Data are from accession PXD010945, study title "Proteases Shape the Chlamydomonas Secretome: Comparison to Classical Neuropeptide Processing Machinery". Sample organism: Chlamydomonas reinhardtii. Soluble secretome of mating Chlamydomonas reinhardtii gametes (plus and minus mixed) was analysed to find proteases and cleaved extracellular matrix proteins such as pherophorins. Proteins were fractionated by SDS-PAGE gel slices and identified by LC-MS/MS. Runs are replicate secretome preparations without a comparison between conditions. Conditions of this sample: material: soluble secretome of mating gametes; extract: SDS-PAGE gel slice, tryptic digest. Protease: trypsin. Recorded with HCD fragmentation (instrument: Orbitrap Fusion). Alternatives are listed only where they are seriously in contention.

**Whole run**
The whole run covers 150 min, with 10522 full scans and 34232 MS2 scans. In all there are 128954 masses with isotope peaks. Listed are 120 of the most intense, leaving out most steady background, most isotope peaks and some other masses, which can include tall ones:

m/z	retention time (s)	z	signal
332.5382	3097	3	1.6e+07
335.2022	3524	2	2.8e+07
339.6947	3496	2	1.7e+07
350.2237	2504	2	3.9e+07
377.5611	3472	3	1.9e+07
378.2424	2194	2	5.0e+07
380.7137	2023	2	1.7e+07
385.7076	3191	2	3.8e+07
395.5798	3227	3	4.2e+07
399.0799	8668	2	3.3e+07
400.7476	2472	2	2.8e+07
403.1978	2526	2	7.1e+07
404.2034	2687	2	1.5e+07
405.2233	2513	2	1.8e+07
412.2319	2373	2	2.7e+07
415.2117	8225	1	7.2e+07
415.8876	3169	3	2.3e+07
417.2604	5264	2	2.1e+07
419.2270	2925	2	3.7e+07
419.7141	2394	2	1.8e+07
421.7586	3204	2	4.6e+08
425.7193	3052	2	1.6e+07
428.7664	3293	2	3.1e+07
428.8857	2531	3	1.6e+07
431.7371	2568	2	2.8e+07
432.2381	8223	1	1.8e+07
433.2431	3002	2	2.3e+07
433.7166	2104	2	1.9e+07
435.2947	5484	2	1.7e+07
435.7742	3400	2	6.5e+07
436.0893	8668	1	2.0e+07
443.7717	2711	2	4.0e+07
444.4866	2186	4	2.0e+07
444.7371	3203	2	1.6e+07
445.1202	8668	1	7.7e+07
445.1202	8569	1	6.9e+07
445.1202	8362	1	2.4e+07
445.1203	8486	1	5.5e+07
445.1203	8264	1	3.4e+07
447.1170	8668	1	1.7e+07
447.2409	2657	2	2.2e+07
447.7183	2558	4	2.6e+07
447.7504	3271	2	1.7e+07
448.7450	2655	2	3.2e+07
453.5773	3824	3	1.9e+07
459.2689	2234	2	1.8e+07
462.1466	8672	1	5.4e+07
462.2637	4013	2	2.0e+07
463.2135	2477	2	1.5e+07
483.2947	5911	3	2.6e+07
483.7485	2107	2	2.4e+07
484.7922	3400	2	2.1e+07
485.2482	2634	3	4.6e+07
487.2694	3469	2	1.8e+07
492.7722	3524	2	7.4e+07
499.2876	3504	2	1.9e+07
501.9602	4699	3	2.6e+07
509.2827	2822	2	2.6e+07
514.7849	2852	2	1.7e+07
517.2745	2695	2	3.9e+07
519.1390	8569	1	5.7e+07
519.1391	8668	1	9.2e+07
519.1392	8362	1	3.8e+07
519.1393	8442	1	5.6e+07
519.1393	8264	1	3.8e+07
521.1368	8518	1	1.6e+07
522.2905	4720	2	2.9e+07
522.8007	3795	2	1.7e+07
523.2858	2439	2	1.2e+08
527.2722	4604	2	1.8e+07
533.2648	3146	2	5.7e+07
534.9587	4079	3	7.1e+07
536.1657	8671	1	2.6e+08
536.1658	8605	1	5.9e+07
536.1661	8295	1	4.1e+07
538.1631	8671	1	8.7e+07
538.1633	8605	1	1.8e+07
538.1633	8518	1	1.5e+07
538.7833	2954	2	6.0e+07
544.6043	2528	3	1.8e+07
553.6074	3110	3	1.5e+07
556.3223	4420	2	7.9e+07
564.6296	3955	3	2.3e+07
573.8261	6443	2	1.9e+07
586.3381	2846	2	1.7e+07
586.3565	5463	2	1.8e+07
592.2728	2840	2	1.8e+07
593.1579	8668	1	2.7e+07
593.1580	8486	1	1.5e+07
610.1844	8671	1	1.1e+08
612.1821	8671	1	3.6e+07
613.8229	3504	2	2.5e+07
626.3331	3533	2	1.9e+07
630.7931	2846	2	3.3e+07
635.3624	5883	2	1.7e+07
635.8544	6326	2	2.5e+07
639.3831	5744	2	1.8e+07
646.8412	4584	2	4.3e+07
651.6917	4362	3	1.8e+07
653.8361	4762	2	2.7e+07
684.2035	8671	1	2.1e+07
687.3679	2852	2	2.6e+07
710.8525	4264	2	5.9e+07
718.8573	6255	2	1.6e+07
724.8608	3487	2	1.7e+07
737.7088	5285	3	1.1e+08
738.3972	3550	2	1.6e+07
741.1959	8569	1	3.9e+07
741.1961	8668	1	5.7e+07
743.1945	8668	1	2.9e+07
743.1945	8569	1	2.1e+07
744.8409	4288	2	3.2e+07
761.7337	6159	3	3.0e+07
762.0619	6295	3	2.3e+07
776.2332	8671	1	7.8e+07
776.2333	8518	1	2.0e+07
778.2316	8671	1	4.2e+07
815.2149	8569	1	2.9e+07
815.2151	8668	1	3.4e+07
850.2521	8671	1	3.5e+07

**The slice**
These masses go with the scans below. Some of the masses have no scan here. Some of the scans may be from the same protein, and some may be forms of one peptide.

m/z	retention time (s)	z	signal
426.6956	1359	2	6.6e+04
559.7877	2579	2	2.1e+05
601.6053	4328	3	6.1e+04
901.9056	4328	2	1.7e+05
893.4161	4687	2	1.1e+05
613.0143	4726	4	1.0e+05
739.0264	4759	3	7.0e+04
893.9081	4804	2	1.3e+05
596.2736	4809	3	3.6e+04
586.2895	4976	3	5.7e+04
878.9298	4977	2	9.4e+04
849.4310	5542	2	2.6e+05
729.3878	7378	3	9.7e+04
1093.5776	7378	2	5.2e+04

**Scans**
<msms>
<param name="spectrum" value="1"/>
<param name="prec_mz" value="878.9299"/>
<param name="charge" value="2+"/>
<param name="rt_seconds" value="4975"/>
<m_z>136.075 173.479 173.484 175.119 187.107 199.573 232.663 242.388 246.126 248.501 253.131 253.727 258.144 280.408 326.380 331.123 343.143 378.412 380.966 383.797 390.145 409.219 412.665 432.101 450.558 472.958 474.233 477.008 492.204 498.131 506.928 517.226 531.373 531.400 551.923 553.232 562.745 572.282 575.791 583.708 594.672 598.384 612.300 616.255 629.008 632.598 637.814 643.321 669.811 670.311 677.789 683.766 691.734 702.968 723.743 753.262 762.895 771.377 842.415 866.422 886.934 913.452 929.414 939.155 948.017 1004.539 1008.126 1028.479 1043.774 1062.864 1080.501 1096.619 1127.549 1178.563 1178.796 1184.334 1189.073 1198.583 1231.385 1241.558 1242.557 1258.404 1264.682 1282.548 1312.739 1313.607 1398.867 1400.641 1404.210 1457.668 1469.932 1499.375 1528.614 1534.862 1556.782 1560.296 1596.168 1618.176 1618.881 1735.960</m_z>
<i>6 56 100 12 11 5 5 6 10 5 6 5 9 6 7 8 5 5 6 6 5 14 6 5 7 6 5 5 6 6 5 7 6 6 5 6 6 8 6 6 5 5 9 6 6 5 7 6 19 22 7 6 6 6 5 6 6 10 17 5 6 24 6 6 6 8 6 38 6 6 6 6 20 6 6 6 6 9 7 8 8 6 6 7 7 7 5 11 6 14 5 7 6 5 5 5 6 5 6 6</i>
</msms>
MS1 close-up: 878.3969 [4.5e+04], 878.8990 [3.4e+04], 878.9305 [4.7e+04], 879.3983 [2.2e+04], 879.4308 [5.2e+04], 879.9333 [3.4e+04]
Peak identities: {"175.119": "y1 +R", "409.219": "y3 +YA", "572.282": "y4 +Y", "643.321": "y5 +A", "771.377": "y6 +Q", "842.415": "y7 +A", "913.452": "y8 +A", "1028.479": "y9 +D", "1127.549": "y10 +V", "1198.583": "y11 +A", "1313.607": "y12 +D", "1400.641": "y13 +S", "1457.668": "y14 +G", "187.107": "b2 +VS", "612.300": "b7-H2O", "258.144": "internal SIG", "331.123": "internal GSDA", "136.075": "immonium Y"}
Peptide call: VSIGSDAVDAAQAYYAR
Est. probability: 99%
Not ruled out: none close
Protein: Uncharacterized protein (CHLRE_11g481500v5, A0A2K3D8R8)

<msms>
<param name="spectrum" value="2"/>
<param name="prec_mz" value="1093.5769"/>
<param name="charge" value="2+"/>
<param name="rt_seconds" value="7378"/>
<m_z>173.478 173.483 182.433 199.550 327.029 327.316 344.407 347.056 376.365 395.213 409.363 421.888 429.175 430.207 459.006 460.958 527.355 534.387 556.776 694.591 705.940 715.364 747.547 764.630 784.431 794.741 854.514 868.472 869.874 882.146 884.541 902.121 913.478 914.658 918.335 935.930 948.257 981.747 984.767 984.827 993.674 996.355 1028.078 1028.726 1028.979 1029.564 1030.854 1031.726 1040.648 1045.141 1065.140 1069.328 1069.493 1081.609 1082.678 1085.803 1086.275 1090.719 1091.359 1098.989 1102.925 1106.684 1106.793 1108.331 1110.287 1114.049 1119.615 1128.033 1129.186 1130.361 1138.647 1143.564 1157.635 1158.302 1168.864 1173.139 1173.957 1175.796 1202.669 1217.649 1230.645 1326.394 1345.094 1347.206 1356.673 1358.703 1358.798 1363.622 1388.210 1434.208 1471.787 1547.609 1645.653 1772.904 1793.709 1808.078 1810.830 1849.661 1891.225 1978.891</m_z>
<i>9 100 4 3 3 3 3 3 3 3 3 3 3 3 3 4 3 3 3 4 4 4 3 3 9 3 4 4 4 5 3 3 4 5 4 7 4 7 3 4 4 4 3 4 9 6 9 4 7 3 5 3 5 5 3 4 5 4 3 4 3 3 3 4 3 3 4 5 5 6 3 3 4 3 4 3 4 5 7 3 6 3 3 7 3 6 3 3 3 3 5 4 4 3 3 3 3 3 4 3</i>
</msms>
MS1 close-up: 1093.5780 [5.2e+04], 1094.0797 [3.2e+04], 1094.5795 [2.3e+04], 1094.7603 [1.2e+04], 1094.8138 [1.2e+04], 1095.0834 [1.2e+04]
Peak identities: {"784.431": "y8", "913.478": "y9 +E", "1230.645": "y12 +GFL", "1358.703": "y13 +Q", "1471.787": "y14 +L", "715.364": "b8", "1143.564": "b12-NH3"}
Peptide call: SGATGLDILQGFLEPEAAVAAR
Est. probability: 60%
Not ruled out: none close
Protein: Uncharacterized protein (CHLRE_11g481500v5, A0A2K3D8R8), if the peptide is right

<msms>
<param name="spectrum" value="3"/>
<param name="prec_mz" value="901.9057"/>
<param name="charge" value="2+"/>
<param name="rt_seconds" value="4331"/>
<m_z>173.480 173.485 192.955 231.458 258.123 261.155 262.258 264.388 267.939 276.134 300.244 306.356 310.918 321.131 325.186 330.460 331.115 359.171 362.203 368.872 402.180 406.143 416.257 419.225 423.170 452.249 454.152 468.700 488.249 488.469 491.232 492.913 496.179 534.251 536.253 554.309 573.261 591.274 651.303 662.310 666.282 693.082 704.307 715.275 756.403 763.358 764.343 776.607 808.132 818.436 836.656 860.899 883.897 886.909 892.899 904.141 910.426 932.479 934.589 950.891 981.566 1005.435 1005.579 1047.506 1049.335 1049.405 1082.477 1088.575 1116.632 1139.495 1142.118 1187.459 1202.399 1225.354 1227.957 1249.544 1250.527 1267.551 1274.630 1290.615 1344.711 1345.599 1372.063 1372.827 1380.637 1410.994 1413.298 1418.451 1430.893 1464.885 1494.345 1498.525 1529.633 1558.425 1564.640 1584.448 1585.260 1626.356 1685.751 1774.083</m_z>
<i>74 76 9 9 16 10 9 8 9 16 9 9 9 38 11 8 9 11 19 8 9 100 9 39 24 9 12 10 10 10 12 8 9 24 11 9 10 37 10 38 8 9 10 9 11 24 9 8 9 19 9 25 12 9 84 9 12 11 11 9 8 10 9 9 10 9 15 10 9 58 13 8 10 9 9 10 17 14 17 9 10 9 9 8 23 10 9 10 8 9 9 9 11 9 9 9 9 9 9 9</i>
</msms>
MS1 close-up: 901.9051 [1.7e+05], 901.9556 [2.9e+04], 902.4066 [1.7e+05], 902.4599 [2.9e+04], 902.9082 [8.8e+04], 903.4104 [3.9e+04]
Peak identities: {"261.155": "y3 +GGK", "362.203": "y4 +T", "419.225": "y5 +G", "534.251": "y6 +N[Deamidated]", "591.274": "y7 +G", "662.310": "y8 +A", "763.358": "y9 +T", "910.426": "y10 +F", "1082.477": "y12 +GD", "1139.495": "y13 +G", "1267.551": "y14 +Q", "1380.637": "y15 +I", "764.343": "y16(2+) +M[Oxidation]", "276.134": "b2 +QF", "423.170": "b3 +M[Oxidation]", "536.253": "b4 +I", "573.261": "y7-H2O", "1249.544": "y14-H2O", "1250.527": "y14-NH3", "258.123": "b2-H2O", "359.171": "b3-CH4SO", "406.143": "b3-NH3", "704.307": "b6-NH3", "892.899": "parent-H2O(2+)"}
Peptide call: QFM[Oxidation]IQGGDFTAGN[Deamidated]GTGGK
Est. probability: 99%
Not ruled out: none close
Protein: Peptidyl-prolyl cis-trans isomerase (CHLRE_12g495951v5, A8JDL5)

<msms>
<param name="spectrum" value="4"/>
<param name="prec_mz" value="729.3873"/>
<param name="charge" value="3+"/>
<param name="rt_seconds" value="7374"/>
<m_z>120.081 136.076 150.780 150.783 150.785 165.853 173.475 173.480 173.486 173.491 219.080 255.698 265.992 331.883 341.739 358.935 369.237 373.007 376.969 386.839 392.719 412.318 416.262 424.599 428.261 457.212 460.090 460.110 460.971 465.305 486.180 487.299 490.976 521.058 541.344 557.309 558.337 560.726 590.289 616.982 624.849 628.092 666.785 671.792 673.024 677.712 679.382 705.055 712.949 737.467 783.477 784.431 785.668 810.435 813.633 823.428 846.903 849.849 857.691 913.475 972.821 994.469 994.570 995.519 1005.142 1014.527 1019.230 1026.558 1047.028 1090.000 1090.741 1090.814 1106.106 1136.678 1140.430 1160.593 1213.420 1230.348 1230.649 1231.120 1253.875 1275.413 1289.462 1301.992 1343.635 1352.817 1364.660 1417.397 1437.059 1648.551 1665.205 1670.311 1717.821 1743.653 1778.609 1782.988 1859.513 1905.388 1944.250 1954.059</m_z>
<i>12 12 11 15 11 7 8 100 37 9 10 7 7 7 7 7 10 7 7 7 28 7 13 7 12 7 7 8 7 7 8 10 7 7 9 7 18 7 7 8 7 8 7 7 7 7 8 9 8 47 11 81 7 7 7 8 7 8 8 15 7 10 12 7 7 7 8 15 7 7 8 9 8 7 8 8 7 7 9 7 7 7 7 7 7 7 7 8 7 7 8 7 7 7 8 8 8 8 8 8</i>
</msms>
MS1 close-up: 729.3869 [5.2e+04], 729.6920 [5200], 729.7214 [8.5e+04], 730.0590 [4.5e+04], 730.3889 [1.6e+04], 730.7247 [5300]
Peak identities: {"416.262": "y4", "487.299": "y5 +A", "558.337": "y6 +A", "784.431": "y8 +PE", "392.719": "y8(2+)", "913.475": "y9 +E", "1026.558": "y10 +L", "1230.649": "y12 +GF", "1160.593": "b12", "810.435": "b9-H2O", "995.519": "b11-H2O", "120.081": "immonium F"}
Peptide call: SGATGLDILQGFLEPEAAVAAR
Est. probability: 90%
Not ruled out: none close
Protein: Uncharacterized protein (CHLRE_11g481500v5, A0A2K3D8R8)

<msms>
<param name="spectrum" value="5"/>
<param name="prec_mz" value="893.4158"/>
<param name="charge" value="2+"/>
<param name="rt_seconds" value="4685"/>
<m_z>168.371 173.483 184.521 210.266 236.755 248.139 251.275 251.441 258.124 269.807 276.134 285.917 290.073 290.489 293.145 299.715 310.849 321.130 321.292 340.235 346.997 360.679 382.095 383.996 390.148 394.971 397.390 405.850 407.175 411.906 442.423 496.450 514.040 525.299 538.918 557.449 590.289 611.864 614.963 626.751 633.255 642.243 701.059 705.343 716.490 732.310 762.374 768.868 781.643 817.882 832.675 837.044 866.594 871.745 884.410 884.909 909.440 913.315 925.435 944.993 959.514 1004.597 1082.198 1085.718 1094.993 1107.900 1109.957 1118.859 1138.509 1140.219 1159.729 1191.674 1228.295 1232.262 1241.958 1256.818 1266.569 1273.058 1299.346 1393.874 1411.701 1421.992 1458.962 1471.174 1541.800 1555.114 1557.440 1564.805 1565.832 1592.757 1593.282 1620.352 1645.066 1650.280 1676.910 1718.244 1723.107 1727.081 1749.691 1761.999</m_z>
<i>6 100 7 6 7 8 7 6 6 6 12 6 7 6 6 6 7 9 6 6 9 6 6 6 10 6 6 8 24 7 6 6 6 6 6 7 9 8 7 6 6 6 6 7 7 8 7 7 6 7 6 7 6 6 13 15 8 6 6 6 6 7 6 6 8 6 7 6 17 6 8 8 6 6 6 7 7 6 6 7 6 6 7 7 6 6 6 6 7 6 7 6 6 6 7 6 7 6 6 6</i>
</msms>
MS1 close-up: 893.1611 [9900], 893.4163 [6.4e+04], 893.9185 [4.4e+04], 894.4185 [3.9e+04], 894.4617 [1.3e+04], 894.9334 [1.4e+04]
Peak identities: {"590.289": "y7", "909.440": "y10 +FTA", "1138.509": "y13 +GGD", "1266.569": "y14 +Q", "276.134": "b2 +QF", "407.175": "b3 +M", "705.343": "b6 +IQG", "258.124": "b2-H2O", "390.148": "b3-NH3", "248.139": "a2", "884.410": "parent-H2O(2+)", "884.909": "parent-NH3(2+)"}
Peptide call: QFMIQGGDFTAGNGTGGK
Est. probability: 90%
Not ruled out: none close
Protein: Peptidyl-prolyl cis-trans isomerase (CHLRE_12g495951v5, A8JDL5)

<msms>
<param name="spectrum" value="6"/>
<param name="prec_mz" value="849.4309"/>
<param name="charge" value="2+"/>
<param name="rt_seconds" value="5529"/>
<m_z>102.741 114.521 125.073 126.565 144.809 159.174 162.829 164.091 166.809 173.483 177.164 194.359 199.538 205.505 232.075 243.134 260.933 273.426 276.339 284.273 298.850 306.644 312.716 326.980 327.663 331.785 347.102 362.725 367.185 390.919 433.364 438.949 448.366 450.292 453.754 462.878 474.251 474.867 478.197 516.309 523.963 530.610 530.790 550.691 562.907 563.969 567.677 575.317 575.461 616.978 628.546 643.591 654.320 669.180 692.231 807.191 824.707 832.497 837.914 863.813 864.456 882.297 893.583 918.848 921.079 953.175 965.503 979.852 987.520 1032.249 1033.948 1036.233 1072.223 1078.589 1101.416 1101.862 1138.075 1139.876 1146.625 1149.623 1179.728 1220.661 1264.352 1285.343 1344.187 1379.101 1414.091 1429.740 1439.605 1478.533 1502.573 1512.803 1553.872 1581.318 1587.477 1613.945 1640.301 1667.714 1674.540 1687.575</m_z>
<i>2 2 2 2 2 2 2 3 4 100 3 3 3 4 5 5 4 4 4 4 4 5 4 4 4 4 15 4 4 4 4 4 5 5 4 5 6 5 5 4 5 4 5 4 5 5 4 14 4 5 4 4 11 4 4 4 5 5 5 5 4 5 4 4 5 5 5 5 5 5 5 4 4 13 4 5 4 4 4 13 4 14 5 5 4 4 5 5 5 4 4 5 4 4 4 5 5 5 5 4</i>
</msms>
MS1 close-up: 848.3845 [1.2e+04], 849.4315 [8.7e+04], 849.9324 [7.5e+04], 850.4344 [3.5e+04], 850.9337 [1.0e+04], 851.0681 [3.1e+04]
Peak identities: {"478.197": "y4", "654.320": "b6", "864.456": "b8 +PI", "965.503": "b9 +T", "1078.589": "b10 +I", "1149.623": "b11 +A", "575.317": "b11(2+)", "1220.661": "b12 +A", "243.134": "y2-H2O", "474.251": "b9-H2O(2+)", "530.790": "b10-H2O(2+)"}
Peptide call: GDRPVEPITIAAC[Carbamidomethyl]GEL
Est. probability: 90%
Not ruled out: none close
Protein: Peptidyl-prolyl cis-trans isomerase (CHLRE_12g495951v5, A8JDL5)

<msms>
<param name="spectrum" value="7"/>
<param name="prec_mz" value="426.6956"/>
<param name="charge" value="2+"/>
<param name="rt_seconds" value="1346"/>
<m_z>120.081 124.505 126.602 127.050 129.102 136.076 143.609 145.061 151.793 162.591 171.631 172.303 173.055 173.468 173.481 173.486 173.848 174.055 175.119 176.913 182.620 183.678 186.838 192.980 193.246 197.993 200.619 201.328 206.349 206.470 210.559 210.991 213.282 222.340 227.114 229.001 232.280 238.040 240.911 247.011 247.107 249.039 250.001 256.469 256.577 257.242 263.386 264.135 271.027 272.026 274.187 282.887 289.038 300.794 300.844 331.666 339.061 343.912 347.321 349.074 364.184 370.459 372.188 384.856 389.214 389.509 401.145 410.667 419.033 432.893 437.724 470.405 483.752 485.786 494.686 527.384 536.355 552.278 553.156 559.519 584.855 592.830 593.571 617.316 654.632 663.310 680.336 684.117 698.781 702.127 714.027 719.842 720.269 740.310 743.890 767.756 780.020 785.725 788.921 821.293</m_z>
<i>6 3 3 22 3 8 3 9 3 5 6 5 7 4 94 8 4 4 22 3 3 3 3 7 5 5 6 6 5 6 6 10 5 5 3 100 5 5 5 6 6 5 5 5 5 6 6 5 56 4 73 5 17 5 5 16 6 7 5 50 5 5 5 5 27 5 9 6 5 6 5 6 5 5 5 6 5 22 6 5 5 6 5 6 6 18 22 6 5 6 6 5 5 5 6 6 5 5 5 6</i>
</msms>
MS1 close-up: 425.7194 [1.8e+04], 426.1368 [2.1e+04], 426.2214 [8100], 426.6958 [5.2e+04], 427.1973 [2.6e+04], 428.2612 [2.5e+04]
Peak identities: {"175.119": "y1 +R", "274.187": "y2 +V", "389.214": "y3 +D", "552.278": "y4 +Y", "680.336": "y5 +Q", "173.055": "b2 +GD", "372.188": "y3-NH3", "663.310": "y5-NH3", "331.666": "y5-H2O(2+)", "145.061": "a2", "136.076": "immonium Y"}
Peptide call: GDQYDVR
Est. probability: 99%
Not ruled out: none close
Protein: Uncharacterized protein (CHLRE_11g481500v5, A0A2K3D8R8)

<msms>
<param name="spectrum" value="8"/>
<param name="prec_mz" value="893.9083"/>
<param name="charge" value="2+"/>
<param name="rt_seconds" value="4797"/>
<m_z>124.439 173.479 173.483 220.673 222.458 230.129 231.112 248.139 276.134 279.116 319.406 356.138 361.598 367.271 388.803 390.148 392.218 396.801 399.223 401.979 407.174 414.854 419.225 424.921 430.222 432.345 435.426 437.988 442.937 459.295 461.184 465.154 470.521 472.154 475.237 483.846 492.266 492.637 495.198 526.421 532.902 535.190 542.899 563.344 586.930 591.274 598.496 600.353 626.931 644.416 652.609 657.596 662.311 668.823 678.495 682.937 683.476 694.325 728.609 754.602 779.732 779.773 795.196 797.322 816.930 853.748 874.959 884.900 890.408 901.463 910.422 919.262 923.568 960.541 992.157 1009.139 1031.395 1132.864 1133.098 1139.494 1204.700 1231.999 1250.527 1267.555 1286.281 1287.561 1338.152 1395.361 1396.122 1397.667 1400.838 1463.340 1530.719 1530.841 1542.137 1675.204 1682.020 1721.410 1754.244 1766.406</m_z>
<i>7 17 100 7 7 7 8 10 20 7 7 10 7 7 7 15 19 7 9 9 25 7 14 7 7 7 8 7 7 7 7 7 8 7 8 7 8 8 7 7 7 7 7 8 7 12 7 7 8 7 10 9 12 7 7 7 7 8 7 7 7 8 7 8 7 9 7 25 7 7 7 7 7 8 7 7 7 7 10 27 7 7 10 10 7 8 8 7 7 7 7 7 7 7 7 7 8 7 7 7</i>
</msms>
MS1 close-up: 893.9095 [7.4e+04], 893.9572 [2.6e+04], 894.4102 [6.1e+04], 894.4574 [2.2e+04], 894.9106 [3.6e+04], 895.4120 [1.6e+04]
Compared with scan 5, this peptide measures about 0.99 Da heavier. Recurring here: that scan's b2 and b3. Shifted by that mass: scan 5's y7 to 591.274, y10 to 910.422, y13 to 1139.494, y14 to 1267.555.
Peak identities: {"419.225": "y5", "591.274": "y7 +GN[Deamidated]", "662.311": "y8 +A", "910.422": "y10 +FT", "1139.494": "y13 +GGD", "1267.555": "y14 +Q", "276.134": "b2 +QF", "407.174": "b3 +M", "1250.527": "y14-NH3", "390.148": "b3-NH3", "248.139": "a2", "884.900": "parent-H2O(2+)"}
Peptide call: QFMIQGGDFTAGN[Deamidated]GTGGK
Est. probability: 90%
Not ruled out: none close
Protein: Peptidyl-prolyl cis-trans isomerase (CHLRE_12g495951v5, A8JDL5)

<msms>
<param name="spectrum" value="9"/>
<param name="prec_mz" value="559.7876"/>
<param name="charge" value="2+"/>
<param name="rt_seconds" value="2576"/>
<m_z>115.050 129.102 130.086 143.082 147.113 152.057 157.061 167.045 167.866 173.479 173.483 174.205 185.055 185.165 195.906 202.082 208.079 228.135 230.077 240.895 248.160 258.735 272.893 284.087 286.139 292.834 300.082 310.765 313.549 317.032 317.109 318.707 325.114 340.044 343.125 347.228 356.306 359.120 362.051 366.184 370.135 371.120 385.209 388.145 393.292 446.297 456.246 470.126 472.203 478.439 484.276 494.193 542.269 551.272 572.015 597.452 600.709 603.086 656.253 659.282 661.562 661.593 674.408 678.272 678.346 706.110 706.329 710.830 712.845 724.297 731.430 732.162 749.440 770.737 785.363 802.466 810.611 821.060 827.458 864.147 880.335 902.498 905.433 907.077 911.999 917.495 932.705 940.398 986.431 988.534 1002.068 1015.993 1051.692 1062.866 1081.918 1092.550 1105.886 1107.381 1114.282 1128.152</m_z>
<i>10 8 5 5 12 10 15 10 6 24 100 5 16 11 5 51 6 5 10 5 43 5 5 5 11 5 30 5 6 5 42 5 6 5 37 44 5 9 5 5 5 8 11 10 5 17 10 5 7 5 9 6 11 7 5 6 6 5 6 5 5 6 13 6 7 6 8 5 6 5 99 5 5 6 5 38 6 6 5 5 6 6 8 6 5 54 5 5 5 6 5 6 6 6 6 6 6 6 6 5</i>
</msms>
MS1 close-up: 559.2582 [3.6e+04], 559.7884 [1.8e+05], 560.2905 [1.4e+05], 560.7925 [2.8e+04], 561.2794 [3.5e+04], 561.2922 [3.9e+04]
Peak identities: {"147.113": "y1 +K", "248.160": "y2 +T", "347.228": "y3 +V", "446.297": "y4 +V", "674.408": "y6 +DL", "731.430": "y7 +G", "802.466": "y8 +A", "917.495": "y9 +D", "202.082": "b2 +SN", "317.109": "b3 +D", "388.145": "b4 +A", "129.102": "y1-H2O", "130.086": "y1-NH3", "185.055": "b2-NH3", "300.082": "b3-NH3", "370.135": "b4-H2O", "371.120": "b4-NH3", "656.253": "b7-NH3", "551.272": "parent-NH3(2+)", "230.077": "internal ND", "286.139": "internal GDL", "359.120": "internal DAGD", "385.209": "internal GDLV"}
Peptide call: SNDAGDLVVTK
Est. probability: 99%
Not ruled out: none close
Protein: Uncharacterized protein (CHLRE_11g481500v5, A0A2K3D8R8)

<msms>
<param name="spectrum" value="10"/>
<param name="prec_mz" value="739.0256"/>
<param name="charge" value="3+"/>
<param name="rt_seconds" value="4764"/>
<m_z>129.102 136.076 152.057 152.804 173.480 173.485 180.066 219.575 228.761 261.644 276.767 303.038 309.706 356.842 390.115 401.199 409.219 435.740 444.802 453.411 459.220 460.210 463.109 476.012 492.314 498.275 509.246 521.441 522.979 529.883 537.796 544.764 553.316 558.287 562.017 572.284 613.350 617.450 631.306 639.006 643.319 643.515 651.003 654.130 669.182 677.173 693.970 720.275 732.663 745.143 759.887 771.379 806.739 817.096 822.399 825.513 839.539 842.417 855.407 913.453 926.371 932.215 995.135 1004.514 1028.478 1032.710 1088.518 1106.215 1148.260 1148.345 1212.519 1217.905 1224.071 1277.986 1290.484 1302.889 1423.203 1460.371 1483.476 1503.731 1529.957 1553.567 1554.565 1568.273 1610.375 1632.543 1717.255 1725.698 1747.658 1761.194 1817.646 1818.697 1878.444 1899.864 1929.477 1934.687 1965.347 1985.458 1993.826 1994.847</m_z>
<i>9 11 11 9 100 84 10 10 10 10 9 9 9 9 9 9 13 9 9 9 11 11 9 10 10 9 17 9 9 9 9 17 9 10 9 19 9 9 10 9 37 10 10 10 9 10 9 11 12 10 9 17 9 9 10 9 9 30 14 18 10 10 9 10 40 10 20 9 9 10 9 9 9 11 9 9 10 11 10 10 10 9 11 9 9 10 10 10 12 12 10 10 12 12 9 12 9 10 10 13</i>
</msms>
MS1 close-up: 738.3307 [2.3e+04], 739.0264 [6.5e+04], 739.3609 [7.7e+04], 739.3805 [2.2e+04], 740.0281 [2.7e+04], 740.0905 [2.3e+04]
Compared with scan 1, the neutral mass is about 458.21 Da heavier. Recurring here: that scan's y3, y4, y5, y6, y7, y8 and y9.
Peak identities: {"409.219": "y3 +YAR", "572.284": "y4 +Y", "643.319": "y5 +A", "771.379": "y6 +Q", "842.417": "y7 +A", "913.453": "y8 +A", "1028.478": "y9 +D", "459.220": "b5", "558.287": "b6 +V", "509.246": "b11(2+)", "1088.518": "b12 +A", "544.764": "b12(2+)", "822.399": "b18(2+)", "136.076": "immonium Y"}
Peptide call: SGADKVSIGSDAVDAAQAYYAR
Est. probability: 99%
Not ruled out: none close
Protein: Uncharacterized protein (CHLRE_11g481500v5, A0A2K3D8R8)

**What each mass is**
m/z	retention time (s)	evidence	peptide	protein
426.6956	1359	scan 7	GDQYDVR	Uncharacterized protein (A0A2K3D8R8)
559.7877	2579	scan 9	SNDAGDLVVTK	Uncharacterized protein (A0A2K3D8R8)
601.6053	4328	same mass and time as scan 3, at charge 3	QFM[Oxidation]IQGGDFTAGN[Deamidated]GTGGK	Peptidyl-prolyl cis-trans isomerase (A8JDL5)
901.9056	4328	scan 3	QFM[Oxidation]IQGGDFTAGN[Deamidated]GTGGK	Peptidyl-prolyl cis-trans isomerase (A8JDL5)
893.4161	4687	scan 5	QFMIQGGDFTAGNGTGGK	Peptidyl-prolyl cis-trans isomerase (A8JDL5)
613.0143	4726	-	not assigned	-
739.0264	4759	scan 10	SGADKVSIGSDAVDAAQAYYAR	Uncharacterized protein (A0A2K3D8R8)
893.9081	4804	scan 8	QFMIQGGDFTAGN[Deamidated]GTGGK	Peptidyl-prolyl cis-trans isomerase (A8JDL5)
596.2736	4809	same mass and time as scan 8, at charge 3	QFMIQGGDFTAGN[Deamidated]GTGGK	Peptidyl-prolyl cis-trans isomerase (A8JDL5)
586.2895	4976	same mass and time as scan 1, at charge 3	VSIGSDAVDAAQAYYAR	Uncharacterized protein (A0A2K3D8R8)
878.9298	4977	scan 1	VSIGSDAVDAAQAYYAR	Uncharacterized protein (A0A2K3D8R8)
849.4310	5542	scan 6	GDRPVEPITIAAC[Carbamidomethyl]GEL	Peptidyl-prolyl cis-trans isomerase (A8JDL5)
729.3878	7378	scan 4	SGATGLDILQGFLEPEAAVAAR	Uncharacterized protein (A0A2K3D8R8)
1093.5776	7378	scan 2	SGATGLDILQGFLEPEAAVAAR (uncertain)	Uncharacterized protein (A0A2K3D8R8), if the peptide is right

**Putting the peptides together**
- Scans 1, 4, 7, 9 and 10: 5 peptides of Uncharacterized protein (CHLRE_11g481500v5, A0A2K3D8R8). These scans cover residues 123-144, 182-199 and 290-311 of its 483 residues. Scan 2 may belong here too.
- Scans 3, 5, 6 and 8: 2 peptides of Peptidyl-prolyl cis-trans isomerase (CHLRE_12g495951v5, A8JDL5). These scans cover residues 94-111 and 185-200 of its 200 residues.